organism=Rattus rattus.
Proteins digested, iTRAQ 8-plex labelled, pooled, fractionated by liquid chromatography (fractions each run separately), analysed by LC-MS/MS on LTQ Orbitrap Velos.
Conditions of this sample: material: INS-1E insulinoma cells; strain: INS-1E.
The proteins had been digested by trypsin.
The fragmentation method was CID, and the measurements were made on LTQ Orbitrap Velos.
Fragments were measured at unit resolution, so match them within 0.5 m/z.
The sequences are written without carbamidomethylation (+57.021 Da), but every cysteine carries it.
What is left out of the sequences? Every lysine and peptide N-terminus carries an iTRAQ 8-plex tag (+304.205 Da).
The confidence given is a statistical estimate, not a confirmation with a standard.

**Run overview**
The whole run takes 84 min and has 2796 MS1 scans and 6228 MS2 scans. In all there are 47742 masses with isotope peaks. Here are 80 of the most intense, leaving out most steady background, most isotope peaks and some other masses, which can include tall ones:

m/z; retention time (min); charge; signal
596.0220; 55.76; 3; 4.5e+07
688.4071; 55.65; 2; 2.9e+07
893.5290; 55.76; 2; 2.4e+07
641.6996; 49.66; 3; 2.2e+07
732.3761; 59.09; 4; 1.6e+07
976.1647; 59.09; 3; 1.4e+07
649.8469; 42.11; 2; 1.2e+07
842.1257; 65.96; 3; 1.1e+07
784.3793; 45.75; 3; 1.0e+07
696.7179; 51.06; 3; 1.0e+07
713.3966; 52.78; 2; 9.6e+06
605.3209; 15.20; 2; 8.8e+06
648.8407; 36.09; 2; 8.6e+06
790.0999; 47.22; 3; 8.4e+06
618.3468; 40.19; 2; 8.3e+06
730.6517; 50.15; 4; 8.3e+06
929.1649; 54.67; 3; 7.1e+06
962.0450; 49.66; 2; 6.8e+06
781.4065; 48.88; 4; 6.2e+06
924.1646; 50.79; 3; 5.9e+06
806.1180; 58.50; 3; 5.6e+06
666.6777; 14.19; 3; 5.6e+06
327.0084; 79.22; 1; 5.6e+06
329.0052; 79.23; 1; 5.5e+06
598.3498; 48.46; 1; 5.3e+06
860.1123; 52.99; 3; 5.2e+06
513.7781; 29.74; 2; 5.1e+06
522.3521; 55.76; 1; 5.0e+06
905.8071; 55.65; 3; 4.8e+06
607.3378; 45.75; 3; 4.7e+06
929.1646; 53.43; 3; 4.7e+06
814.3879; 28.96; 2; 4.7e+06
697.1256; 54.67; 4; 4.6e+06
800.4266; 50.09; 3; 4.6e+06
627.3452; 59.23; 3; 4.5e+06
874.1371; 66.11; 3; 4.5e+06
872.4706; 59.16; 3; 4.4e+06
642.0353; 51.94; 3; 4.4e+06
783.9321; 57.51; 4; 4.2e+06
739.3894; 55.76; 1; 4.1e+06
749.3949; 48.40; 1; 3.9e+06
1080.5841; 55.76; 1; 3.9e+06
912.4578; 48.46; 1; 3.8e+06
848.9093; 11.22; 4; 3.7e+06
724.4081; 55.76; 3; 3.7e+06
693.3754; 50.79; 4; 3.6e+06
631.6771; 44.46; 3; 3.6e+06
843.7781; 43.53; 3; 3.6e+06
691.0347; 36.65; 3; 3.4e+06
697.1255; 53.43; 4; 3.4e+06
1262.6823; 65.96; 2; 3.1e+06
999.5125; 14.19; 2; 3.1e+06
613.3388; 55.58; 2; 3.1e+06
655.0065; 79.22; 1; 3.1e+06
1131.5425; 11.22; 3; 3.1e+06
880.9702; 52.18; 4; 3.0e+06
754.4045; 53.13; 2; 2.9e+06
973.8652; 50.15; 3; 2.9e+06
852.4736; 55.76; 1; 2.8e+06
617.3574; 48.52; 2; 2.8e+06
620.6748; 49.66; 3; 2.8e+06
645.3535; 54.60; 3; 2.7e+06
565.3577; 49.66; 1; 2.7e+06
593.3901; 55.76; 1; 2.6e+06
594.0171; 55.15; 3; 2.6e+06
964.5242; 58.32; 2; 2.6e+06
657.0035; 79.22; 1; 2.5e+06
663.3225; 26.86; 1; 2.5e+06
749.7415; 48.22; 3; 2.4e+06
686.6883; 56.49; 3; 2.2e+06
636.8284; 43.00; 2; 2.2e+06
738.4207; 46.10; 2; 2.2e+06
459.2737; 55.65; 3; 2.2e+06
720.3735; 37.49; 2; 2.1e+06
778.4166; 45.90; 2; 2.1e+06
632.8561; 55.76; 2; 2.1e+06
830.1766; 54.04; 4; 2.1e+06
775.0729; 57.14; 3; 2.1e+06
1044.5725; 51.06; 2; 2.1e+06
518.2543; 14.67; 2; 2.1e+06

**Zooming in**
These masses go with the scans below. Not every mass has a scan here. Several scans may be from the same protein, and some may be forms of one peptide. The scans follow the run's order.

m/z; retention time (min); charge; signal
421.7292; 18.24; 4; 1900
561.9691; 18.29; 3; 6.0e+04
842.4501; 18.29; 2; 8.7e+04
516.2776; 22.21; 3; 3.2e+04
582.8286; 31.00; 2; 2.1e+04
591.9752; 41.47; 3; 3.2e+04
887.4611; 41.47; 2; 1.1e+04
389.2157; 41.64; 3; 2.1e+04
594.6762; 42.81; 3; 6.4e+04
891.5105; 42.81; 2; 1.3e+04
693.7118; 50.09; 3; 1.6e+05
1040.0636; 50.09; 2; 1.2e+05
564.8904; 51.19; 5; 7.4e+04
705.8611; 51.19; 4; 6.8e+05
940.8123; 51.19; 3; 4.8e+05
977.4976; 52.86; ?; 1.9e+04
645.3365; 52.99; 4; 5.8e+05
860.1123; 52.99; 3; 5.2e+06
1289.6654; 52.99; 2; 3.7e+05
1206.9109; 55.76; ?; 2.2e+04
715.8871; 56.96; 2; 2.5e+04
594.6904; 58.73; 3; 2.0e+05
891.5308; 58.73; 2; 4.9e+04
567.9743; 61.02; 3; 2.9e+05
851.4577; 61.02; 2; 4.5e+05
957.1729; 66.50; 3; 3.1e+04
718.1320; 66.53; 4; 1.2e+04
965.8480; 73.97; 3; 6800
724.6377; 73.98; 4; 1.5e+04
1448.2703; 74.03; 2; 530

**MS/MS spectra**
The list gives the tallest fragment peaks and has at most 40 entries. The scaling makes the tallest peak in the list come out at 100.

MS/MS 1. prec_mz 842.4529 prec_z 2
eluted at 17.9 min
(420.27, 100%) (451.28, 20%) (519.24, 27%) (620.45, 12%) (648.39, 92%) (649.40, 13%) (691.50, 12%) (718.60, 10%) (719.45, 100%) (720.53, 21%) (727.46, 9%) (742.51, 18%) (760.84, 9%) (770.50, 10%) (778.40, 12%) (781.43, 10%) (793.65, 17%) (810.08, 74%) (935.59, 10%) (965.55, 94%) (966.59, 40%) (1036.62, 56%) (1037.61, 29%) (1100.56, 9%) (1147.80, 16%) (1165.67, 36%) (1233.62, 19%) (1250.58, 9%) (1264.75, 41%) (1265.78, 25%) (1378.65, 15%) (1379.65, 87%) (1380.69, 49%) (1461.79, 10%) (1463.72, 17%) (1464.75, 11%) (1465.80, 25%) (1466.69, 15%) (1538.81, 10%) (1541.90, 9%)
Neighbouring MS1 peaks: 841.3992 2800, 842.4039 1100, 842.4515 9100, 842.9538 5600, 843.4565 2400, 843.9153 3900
Interpreted peaks:
451.28,y1
781.43,y4
965.55,y6
1036.62,y7
1165.67,y8
1264.75,y9
420.27,b1
519.24,b2
648.39,b3
719.45,b4
1233.62,b9
620.45,a3
691.50,a4
649.40,b3 13C
720.53,b4 13C
966.59,y6 13C
1037.61,y7 13C
1265.78,y9 13C
Shortlist: {"DVEAPSSNEK": 0.99}
From: NPC intracellular cholesterol transporter 1 (Npc1, G3V7K5, Rattus norvegicus)

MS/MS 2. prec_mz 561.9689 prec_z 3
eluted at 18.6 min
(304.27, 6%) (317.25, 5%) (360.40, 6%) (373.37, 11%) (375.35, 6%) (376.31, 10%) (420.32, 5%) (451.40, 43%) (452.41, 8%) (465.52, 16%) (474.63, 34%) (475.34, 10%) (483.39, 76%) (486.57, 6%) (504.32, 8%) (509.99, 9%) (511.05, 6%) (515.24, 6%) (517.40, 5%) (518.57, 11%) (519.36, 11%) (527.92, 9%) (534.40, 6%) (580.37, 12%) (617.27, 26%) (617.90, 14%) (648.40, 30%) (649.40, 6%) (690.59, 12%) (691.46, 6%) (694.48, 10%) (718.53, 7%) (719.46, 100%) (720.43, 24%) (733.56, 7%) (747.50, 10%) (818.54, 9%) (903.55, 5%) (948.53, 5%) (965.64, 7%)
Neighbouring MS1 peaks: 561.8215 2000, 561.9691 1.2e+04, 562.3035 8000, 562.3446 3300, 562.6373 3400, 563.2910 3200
Same neutral mass as scan 1, in a different charge state. Recurring here: that scan's b1, b3, b4, y1 and y6.
Interpreted peaks:
451.40,y1
580.37,y2
694.48,y3
965.64,y6
483.39,y6(2+)
420.32,b1
648.40,b3
719.46,b4
903.55,b6
617.27,b9(2+)
948.53,y6-NH3
509.99,y7-H2O(2+)
649.40,b3 13C
720.43,b4 13C
Shortlist: {"DVEAPSSNEK": 0.99}
From: NPC intracellular cholesterol transporter 1 (Npc1, G3V7K5, Rattus norvegicus)

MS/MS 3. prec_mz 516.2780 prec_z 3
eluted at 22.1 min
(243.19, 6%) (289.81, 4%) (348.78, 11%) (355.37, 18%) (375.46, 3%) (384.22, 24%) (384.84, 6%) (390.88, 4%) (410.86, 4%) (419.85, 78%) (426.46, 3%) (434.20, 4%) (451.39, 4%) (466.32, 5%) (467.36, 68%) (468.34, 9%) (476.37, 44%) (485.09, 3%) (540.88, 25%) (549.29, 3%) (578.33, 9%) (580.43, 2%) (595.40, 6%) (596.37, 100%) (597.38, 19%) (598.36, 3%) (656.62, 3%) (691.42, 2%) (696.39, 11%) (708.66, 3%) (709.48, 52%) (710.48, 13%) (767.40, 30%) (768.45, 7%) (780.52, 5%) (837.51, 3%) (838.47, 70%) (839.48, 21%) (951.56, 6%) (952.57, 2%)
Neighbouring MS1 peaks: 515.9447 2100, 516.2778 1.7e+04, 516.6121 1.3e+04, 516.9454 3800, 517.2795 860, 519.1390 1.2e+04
Interpreted peaks: no assignments
Shortlist: unknown

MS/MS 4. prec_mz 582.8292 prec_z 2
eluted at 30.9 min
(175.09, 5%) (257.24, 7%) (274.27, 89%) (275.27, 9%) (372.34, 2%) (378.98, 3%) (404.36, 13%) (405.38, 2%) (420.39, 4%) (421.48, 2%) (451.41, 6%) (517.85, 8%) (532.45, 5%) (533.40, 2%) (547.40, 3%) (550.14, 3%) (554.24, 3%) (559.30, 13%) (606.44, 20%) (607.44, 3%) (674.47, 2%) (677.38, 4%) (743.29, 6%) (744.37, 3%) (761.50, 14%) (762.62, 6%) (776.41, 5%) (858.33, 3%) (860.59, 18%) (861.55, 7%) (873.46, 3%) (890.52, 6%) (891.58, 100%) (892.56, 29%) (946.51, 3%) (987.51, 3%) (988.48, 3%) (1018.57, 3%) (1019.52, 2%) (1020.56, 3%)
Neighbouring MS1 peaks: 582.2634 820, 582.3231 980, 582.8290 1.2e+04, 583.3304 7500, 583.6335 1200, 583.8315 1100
Interpreted peaks:
175.09,y1
274.27,y2
559.30,y5
674.47,y6
761.50,y7
404.36,b1
606.44,b3
677.38,b4
776.41,b5
891.58,b6
257.24,y2-NH3
873.46,b6-H2O
405.38,b1 13C
607.44,b3 13C
762.62,y7 13C
892.56,b6 13C
Shortlist: {"VSDAVDVR": 0.99}
From: DNA topoisomerase (Top3a, D4A6J4, Rattus norvegicus)

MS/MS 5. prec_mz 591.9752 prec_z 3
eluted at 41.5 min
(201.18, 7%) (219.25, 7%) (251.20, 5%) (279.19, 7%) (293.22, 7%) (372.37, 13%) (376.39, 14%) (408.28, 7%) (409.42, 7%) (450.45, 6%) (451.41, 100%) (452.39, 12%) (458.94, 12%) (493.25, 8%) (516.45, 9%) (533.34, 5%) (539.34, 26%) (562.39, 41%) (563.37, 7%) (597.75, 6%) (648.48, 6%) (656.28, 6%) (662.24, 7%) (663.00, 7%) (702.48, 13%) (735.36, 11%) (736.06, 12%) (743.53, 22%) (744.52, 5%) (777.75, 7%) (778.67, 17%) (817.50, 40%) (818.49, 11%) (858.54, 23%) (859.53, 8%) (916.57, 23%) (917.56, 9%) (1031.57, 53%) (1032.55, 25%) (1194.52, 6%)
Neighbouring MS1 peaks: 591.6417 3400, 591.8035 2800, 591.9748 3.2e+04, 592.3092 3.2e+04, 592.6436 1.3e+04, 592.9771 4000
Interpreted peaks:
451.41,y1
743.53,y3
372.37,y3(2+)
858.54,y4
376.39,b1
539.34,b2
702.48,b3
817.50,b4
409.42,b4(2+)
916.57,b5
458.94,b5(2+)
1031.57,b6
516.45,b6(2+)
1194.52,b7
597.75,b7(2+)
662.24,b8(2+)
562.39,y2-H2O
452.39,y1 13C
744.52,y3 13C
818.49,b4 13C
859.53,y4 13C
917.56,b5 13C
1032.55,b6 13C
Shortlist: {"AYYDVDYEK": 0.99}
From: Protein disulfide-isomerase A3 (Pdia3, P11598, Rattus norvegicus)

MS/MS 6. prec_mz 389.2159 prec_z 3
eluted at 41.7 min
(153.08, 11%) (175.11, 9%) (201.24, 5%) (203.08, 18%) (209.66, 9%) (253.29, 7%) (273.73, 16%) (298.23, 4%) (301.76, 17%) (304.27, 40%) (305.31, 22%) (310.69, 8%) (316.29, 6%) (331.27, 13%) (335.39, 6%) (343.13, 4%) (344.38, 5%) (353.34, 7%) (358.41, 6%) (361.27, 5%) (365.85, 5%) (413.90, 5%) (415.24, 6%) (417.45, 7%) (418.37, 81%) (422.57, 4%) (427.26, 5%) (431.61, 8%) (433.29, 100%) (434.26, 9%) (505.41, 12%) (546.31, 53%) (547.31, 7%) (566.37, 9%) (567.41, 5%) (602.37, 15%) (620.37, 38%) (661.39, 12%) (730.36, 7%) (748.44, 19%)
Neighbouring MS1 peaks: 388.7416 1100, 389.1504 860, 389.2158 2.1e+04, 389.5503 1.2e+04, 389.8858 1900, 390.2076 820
Interpreted peaks:
175.11,y1
304.27,y2
433.29,y3
546.31,y4
273.73,y4(2+)
661.39,y5
331.27,y5(2+)
748.44,y6
418.37,b1
505.41,b2
620.37,b3
415.24,y3-H2O
365.85,y6-H2O(2+)
602.37,b3-H2O
358.41,b4-H2O(2+)
434.26,y3 13C
547.31,y4 13C
Shortlist: {"ISDLEER": 0.85, "LSDLEER": 0.05, "LSDIEER": 0.05}
The I/L forms fit the peaks equally well.
From: Myosin-10 (Myh10, Q9JLT0, Rattus norvegicus) (or a close relative)

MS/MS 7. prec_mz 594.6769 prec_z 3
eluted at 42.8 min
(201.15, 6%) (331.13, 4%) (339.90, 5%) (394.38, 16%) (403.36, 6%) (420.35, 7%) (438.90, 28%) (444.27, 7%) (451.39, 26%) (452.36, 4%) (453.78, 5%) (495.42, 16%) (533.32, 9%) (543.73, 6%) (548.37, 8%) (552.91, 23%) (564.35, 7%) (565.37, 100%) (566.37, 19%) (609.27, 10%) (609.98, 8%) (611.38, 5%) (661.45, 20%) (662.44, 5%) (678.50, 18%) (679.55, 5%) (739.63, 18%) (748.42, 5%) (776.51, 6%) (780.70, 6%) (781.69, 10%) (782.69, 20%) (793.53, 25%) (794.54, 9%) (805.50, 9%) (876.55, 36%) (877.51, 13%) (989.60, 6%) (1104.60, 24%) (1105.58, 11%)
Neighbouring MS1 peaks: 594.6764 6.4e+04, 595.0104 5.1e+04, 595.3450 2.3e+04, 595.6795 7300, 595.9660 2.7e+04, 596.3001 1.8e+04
Interpreted peaks:
451.39,y1
565.37,y2
678.50,y3
339.90,y3(2+)
793.53,y4
453.78,y5(2+)
420.35,b1
533.32,b2
661.45,b3
748.42,b4
805.50,b5
403.36,b5(2+)
876.55,b6
438.90,b6(2+)
989.60,b7
495.42,b7(2+)
1104.60,b8
609.27,b9(2+)
548.37,y2-NH3
776.51,y4-NH3
394.38,b5-H2O(2+)
452.36,y1 13C
566.37,y2 13C
662.44,b3 13C
679.55,y3 13C
794.54,y4 13C
877.51,b6 13C
1105.58,b8 13C
Shortlist: {"DIQSGALDINK": 0.99}
From: Ligand dependent nuclear receptor corepressor-like (Lcorl, A0A8I6GLM1, Rattus norvegicus)

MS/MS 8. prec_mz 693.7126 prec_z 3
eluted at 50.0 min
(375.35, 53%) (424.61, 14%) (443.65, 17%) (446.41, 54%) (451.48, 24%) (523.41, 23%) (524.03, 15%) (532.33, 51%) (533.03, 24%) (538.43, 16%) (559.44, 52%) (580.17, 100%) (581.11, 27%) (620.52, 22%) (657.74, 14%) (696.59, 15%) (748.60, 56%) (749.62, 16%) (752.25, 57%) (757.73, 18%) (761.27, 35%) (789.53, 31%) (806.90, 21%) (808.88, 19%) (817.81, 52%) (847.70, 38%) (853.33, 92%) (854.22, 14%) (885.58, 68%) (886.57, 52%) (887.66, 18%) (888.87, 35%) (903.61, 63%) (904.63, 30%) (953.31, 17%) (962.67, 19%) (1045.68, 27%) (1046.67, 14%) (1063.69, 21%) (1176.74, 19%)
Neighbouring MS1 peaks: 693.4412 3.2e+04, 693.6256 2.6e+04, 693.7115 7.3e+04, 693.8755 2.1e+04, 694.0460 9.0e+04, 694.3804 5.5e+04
Interpreted peaks:
375.35,y3
446.41,y4
559.44,y5
789.53,y7
903.61,y8
620.52,b3
748.60,b4
847.70,b5
424.61,b5(2+)
962.67,b6
1063.69,b7
1176.74,b8
696.59,b10(2+)
761.27,b11(2+)
817.81,b12(2+)
853.33,b13(2+)
888.87,b14(2+)
953.31,b15(2+)
1045.68,b7-H2O
580.17,b8-H2O(2+)
752.25,b11-H2O(2+)
749.62,b4 13C
904.63,y8 13C
Shortlist: {"TTLQVDTLNTELAAER": 0.99}
From: Myosin-10 (Myh10, Q9JLT0, Rattus norvegicus)

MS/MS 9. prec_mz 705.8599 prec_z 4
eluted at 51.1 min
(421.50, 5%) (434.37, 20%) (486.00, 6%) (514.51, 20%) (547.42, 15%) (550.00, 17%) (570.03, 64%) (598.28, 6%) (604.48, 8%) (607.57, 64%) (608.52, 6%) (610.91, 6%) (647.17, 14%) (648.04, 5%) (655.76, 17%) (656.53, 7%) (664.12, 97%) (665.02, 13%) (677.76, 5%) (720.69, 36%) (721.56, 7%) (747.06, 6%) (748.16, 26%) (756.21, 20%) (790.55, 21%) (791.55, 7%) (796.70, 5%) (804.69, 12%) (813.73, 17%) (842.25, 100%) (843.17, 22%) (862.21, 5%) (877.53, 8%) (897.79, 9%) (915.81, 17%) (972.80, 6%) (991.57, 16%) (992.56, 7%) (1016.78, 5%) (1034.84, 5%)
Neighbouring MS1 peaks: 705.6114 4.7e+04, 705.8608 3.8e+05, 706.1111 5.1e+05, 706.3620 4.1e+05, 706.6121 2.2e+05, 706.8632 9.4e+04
Interpreted peaks:
607.57,y2
421.50,y4(2+)
486.00,y5(2+)
514.51,y6(2+)
550.00,y7(2+)
664.12,y9(2+)
720.69,y10(2+)
756.21,y11(2+)
813.73,y12(2+)
842.25,y13(2+)
915.81,y14(2+)
972.80,y15(2+)
434.37,b1
547.42,b2
604.48,b3
790.55,b5
877.53,b6
991.57,b7
570.03,b8(2+)
748.16,b12(2+)
862.21,b14(2+)
897.79,b15(2+)
747.06,y11-H2O(2+)
647.17,b10-H2O(2+)
804.69,b13(2+) or y12-H2O(2+)
608.52,y2 13C
791.55,b5 13C
992.56,b7 13C
Shortlist: {"ELGGESNFGDALLDAGESM(+15.99)KR": 0.99}
From: Endophilin-A2 (Sh3gl1, O35964, Rattus norvegicus)

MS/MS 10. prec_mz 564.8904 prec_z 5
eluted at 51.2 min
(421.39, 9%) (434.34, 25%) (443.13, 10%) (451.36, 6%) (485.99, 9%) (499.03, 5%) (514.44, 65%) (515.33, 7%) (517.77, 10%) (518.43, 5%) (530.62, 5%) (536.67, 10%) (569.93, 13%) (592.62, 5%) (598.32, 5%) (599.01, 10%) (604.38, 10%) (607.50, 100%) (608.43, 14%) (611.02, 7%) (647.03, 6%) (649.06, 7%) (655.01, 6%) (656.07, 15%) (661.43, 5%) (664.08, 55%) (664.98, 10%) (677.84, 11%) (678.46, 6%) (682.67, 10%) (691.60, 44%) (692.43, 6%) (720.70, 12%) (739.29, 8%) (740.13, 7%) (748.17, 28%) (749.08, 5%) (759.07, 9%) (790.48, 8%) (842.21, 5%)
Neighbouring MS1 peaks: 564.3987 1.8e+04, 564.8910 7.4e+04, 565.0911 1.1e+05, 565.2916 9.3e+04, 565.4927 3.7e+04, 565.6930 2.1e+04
Same neutral mass as scan 9, at another charge and at about the same time. The peaks in common include that scan's b12(2+), y2, y4(2+), y5(2+), y6(2+), y9(2+), y10(2+) and y13(2+).
Interpreted peaks:
607.50,y2
421.39,y4(2+)
485.99,y5(2+)
514.44,y6(2+)
664.08,y9(2+)
720.70,y10(2+)
842.21,y13(2+)
677.84,y16(3+)
759.07,y19(3+)
434.34,b1
604.38,b3
661.43,b4
790.48,b5
656.07,b10(2+)
691.60,b11(2+)
748.17,b12(2+)
608.43,y2 13C
Shortlist: {"ELGGESNFGDALLDAGESM(+15.99)KR": 0.99}
From: Endophilin-A2 (Sh3gl1, O35964, Rattus norvegicus)

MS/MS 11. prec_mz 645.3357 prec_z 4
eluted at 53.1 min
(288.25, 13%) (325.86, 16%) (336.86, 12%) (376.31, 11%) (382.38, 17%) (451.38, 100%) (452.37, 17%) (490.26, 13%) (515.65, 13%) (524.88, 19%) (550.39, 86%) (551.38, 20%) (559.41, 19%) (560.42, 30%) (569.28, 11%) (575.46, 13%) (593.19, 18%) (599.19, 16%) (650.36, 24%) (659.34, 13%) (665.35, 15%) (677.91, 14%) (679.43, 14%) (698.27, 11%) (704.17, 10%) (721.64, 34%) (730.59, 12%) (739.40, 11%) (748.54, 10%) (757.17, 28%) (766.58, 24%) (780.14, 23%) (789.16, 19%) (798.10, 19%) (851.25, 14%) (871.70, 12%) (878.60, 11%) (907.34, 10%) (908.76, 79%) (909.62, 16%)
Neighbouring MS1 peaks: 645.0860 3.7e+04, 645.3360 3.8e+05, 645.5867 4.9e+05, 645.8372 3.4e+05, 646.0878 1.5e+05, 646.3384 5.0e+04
Interpreted peaks:
451.38,y1
550.39,y2
679.43,y3
766.58,y4
677.91,y10(2+)
721.64,y11(2+)
757.17,y12(2+)
851.25,y14(2+)
908.76,y15(2+)
376.31,b1
490.26,b2
650.36,b3
878.60,b5
798.10,b13(2+)
871.70,b14(2+)
739.40,b12-H2O(2+)
452.37,y1 13C
551.38,y2 13C
Shortlist: {"ANCIDSTASAEAVFASEVK": 0.99}
From: rRNA 2'-O-methyltransferase fibrillarin (Fbl, P22509, Rattus norvegicus)

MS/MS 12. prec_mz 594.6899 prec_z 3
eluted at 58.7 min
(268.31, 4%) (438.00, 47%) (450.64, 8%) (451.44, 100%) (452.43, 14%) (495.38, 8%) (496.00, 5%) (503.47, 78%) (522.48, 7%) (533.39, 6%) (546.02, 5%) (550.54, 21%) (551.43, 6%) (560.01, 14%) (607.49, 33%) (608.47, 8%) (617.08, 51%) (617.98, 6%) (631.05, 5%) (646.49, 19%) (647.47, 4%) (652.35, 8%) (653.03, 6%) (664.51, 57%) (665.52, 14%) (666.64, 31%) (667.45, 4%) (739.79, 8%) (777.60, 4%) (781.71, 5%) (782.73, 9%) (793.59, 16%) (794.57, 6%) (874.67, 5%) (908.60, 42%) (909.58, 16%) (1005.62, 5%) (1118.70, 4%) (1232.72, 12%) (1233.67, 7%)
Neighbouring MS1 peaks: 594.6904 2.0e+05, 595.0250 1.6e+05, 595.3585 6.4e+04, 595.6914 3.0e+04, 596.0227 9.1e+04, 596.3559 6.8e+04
Interpreted peaks:
451.44,y1
550.54,y2
607.49,y3
664.51,y4
777.60,y5
874.67,y6
438.00,y6(2+)
495.38,y7(2+)
533.39,b2
646.49,b3
793.59,b4
908.60,b5
1005.62,b6
503.47,b6(2+)
1118.70,b7
1232.72,b9
617.08,b9(2+)
666.64,b10(2+)
560.01,b7(2+) or y8-H2O(2+)
452.43,y1 13C
551.43,y2 13C
608.47,y3 13C
665.52,y4 13C
794.57,b4 13C
909.58,b5 13C
1233.67,b9 13C
Shortlist: {"DLLFDPLGGVK": 0.99}
From: Zinc finger CCCH-type containing 7B (Zc3h7b, A0ABK0L6W0, Rattus norvegicus)

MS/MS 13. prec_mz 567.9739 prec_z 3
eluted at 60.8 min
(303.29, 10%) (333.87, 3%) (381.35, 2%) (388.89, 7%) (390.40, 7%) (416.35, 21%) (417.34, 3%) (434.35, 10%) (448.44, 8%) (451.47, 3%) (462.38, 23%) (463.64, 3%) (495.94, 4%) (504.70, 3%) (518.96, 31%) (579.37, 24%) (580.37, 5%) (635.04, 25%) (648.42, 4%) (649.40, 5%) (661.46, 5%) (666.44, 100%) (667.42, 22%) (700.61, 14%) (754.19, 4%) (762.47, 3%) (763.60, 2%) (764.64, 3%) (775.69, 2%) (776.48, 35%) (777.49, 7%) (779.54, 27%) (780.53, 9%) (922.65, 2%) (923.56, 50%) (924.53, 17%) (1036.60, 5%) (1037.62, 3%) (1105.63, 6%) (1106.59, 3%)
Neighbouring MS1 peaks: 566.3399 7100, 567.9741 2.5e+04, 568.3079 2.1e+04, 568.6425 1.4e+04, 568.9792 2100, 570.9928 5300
Interpreted peaks:
303.29,y2
416.35,y3
579.37,y4
666.44,y5
333.87,y5(2+)
779.54,y6
390.40,y6(2+)
434.35,b1
661.46,b3
776.48,b4
923.56,b5
462.38,b5(2+)
1036.60,b6
518.96,b6(2+)
700.61,b9(2+)
764.64,b10(2+)
648.42,y5-H2O
649.40,y5-NH3
762.47,y6-NH3
381.35,y6-H2O(2+)
1105.63,b7-H2O
635.04,y10(2+) or b8-H2O(2+)
417.34,y3 13C
580.37,y4 13C
667.42,y5 13C
777.49,b4 13C
780.53,y6 13C
924.53,b5 13C
1037.62,b6 13C
1106.59,b7-H2O 13C
Shortlist: {"ELNDFISYLQR": 0.99}
From: Protein disulfide-isomerase A3 (Pdia3, P11598, Rattus norvegicus)

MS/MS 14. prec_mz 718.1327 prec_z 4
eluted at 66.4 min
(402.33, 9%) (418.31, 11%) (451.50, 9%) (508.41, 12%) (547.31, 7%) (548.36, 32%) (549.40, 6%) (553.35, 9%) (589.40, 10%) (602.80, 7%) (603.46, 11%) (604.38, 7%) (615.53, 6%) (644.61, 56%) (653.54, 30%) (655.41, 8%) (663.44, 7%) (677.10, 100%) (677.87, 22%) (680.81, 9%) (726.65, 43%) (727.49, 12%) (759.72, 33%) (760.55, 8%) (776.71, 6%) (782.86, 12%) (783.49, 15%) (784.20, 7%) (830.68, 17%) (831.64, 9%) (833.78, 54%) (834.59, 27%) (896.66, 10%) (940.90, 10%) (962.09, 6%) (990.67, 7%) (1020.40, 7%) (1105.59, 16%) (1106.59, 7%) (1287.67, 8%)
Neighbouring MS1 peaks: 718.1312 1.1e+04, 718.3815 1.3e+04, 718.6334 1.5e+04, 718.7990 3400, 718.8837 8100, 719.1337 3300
Interpreted peaks:
508.41,y4
655.41,y5
677.10,y12(2+)
726.65,y13(2+)
782.86,y14(2+)
833.78,y15(2+)
589.40,y16(3+)
940.90,y17(2+)
1020.40,y18(2+)
680.81,y18(3+)
418.31,b1
547.31,b2
830.68,b5
990.67,b6
1105.59,b7
553.35,b7(2+)
653.54,b9(2+)
759.72,b11(2+)
1287.67,b9-H2O
831.64,b5 13C
1106.59,b7 13C
Shortlist: {"IEGLLCDVTLVPGDGEEIFPVHR": 0.99}
From: Kelch-like 9 (Drosophila) (Klhl9, B5DEL5, Rattus norvegicus)

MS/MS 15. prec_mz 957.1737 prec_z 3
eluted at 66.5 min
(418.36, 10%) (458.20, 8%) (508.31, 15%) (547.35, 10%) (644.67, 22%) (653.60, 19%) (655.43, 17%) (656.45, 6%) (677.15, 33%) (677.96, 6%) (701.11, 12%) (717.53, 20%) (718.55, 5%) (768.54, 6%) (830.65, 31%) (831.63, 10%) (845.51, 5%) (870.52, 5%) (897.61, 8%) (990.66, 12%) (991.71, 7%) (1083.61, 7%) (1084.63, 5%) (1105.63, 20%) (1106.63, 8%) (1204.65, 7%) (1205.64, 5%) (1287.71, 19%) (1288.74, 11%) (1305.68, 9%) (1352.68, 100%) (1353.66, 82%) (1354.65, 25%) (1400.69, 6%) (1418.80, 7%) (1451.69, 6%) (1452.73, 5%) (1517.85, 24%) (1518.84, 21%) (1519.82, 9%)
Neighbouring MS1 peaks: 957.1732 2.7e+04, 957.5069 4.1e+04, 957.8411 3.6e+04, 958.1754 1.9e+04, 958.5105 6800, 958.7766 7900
The same neutral mass as scan 14, in a different charge state and at about the same time. Shared peaks include that scan's b2, b5, b6, b7, b9(2+), y4, y5 and y12(2+).
Interpreted peaks:
508.31,y4
655.43,y5
768.54,y6
897.61,y7
1083.61,y9
1352.68,y12
677.15,y12(2+)
1451.69,y13
418.36,b1
547.35,b2
717.53,b4
830.65,b5
990.66,b6
1105.63,b7
1204.65,b8
1305.68,b9
653.60,b9(2+)
1418.80,b10
1517.85,b11
1287.71,b9-H2O
656.45,y5 13C
718.55,b4 13C
831.63,b5 13C
991.71,b6 13C
1084.63,y9 13C
1106.63,b7 13C
1205.64,b8 13C
1288.74,b9-H2O 13C
1353.66,y12 13C
1452.73,y13 13C
1518.84,b11 13C
Shortlist: {"IEGLLCDVTLVPGDGEEIFPVHR": 0.99}
From: Kelch-like 9 (Drosophila) (Klhl9, B5DEL5, Rattus norvegicus)

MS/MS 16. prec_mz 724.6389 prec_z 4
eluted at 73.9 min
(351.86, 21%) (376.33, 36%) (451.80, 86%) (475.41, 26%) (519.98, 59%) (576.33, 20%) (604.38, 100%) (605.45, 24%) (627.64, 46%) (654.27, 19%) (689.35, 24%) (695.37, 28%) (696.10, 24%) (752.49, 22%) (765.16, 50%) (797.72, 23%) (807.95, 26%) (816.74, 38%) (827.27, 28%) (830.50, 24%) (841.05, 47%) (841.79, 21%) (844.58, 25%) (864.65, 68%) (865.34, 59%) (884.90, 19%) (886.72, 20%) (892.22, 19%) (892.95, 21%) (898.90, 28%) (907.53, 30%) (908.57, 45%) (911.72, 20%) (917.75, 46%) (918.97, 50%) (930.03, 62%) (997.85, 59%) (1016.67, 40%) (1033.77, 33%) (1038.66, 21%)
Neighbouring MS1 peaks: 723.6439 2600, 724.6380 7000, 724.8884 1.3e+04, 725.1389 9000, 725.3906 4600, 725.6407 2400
Interpreted peaks:
351.86,y5(2+)
695.37,y12(2+)
752.49,y13(2+)
816.74,y14(2+)
1033.77,y18(2+)
765.16,y20(3+)
841.05,y22(3+)
376.33,b1
475.41,b2
604.38,b3
830.50,b5
1038.66,b7
797.72,b12(2+)
997.85,b16(2+)
605.45,b3 13C
Shortlist: {"AVEILADIIQNSTLGEAEIERER plus a sodium ion in place of a proton (+21.982 Da), site not determined": 0.90}
From: Mitochondrial-processing peptidase subunit beta (Pmpcb, Q03346, Rattus norvegicus)

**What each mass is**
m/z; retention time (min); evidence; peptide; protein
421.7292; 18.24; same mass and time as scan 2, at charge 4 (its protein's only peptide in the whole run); DVEAPSSNEK; Npc1 (rests on one peptide)
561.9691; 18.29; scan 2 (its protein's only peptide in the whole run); DVEAPSSNEK; Npc1 (rests on one peptide)
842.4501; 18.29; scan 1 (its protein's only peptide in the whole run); DVEAPSSNEK; Npc1 (rests on one peptide)
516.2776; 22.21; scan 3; unknown; -
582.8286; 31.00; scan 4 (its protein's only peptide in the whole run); VSDAVDVR; Top3a (rests on one peptide)
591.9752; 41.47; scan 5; AYYDVDYEK; Pdia3
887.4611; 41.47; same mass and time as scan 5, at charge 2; AYYDVDYEK; Pdia3
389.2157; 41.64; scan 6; ISDLEER; Myh10 (or a close relative)
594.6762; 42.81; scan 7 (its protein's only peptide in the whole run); DIQSGALDINK; Lcorl (rests on one peptide)
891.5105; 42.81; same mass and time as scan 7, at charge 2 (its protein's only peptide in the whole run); DIQSGALDINK; Lcorl (rests on one peptide)
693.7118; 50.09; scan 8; TTLQVDTLNTELAAER; Myh10
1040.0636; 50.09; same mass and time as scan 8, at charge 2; TTLQVDTLNTELAAER; Myh10
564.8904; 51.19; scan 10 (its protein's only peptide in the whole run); ELGGESNFGDALLDAGESM(+15.99)KR; Sh3gl1 (rests on one peptide)
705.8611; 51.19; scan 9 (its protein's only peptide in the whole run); ELGGESNFGDALLDAGESM(+15.99)KR; Sh3gl1 (rests on one peptide)
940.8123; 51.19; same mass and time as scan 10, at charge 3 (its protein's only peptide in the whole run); ELGGESNFGDALLDAGESM(+15.99)KR; Sh3gl1 (rests on one peptide)
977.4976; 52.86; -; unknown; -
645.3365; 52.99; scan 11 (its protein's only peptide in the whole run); ANCIDSTASAEAVFASEVK; Fbl (rests on one peptide)
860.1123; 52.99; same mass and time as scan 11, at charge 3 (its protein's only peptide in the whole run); ANCIDSTASAEAVFASEVK; Fbl (rests on one peptide)
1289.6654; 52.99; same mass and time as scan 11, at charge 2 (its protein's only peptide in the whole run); ANCIDSTASAEAVFASEVK; Fbl (rests on one peptide)
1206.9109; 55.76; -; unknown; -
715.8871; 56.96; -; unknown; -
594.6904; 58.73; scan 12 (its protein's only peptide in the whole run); DLLFDPLGGVK; Zc3h7b (rests on one peptide)
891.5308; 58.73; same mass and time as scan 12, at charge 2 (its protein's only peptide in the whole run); DLLFDPLGGVK; Zc3h7b (rests on one peptide)
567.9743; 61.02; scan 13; ELNDFISYLQR; Pdia3
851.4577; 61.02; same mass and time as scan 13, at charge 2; ELNDFISYLQR; Pdia3
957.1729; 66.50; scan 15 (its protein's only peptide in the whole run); IEGLLCDVTLVPGDGEEIFPVHR; Klhl9 (rests on one peptide)
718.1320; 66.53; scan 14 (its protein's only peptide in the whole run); IEGLLCDVTLVPGDGEEIFPVHR; Klhl9 (rests on one peptide)
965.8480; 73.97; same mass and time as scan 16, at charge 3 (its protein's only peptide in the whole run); AVEILADIIQNSTLGEAEIERER and a sodium ion in place of a proton (+21.982 Da), position not fixed by the fragments; Pmpcb (rests on one peptide)
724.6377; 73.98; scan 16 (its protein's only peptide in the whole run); AVEILADIIQNSTLGEAEIERER and a sodium ion in place of a proton (+21.982 Da), position not fixed by the fragments; Pmpcb (rests on one peptide)
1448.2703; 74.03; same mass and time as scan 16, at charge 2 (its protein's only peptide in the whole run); AVEILADIIQNSTLGEAEIERER + a sodium ion in place of a proton (+21.982 Da) (site open); Pmpcb (rests on one peptide)

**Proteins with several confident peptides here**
- Scans 5 and 13: 2 peptides of Protein disulfide-isomerase A3 (Pdia3, P11598, Rattus norvegicus). These scans cover residues 263-271 and 472-482 of its 505 residues.
- Scans 6 and 8: 2 peptides of Myosin-10 (Myh10, Q9JLT0, Rattus norvegicus). These scans cover residues 1036-1042 and 1762-1777 of its 1976 residues. 1 of the peptides could also come from a close relative.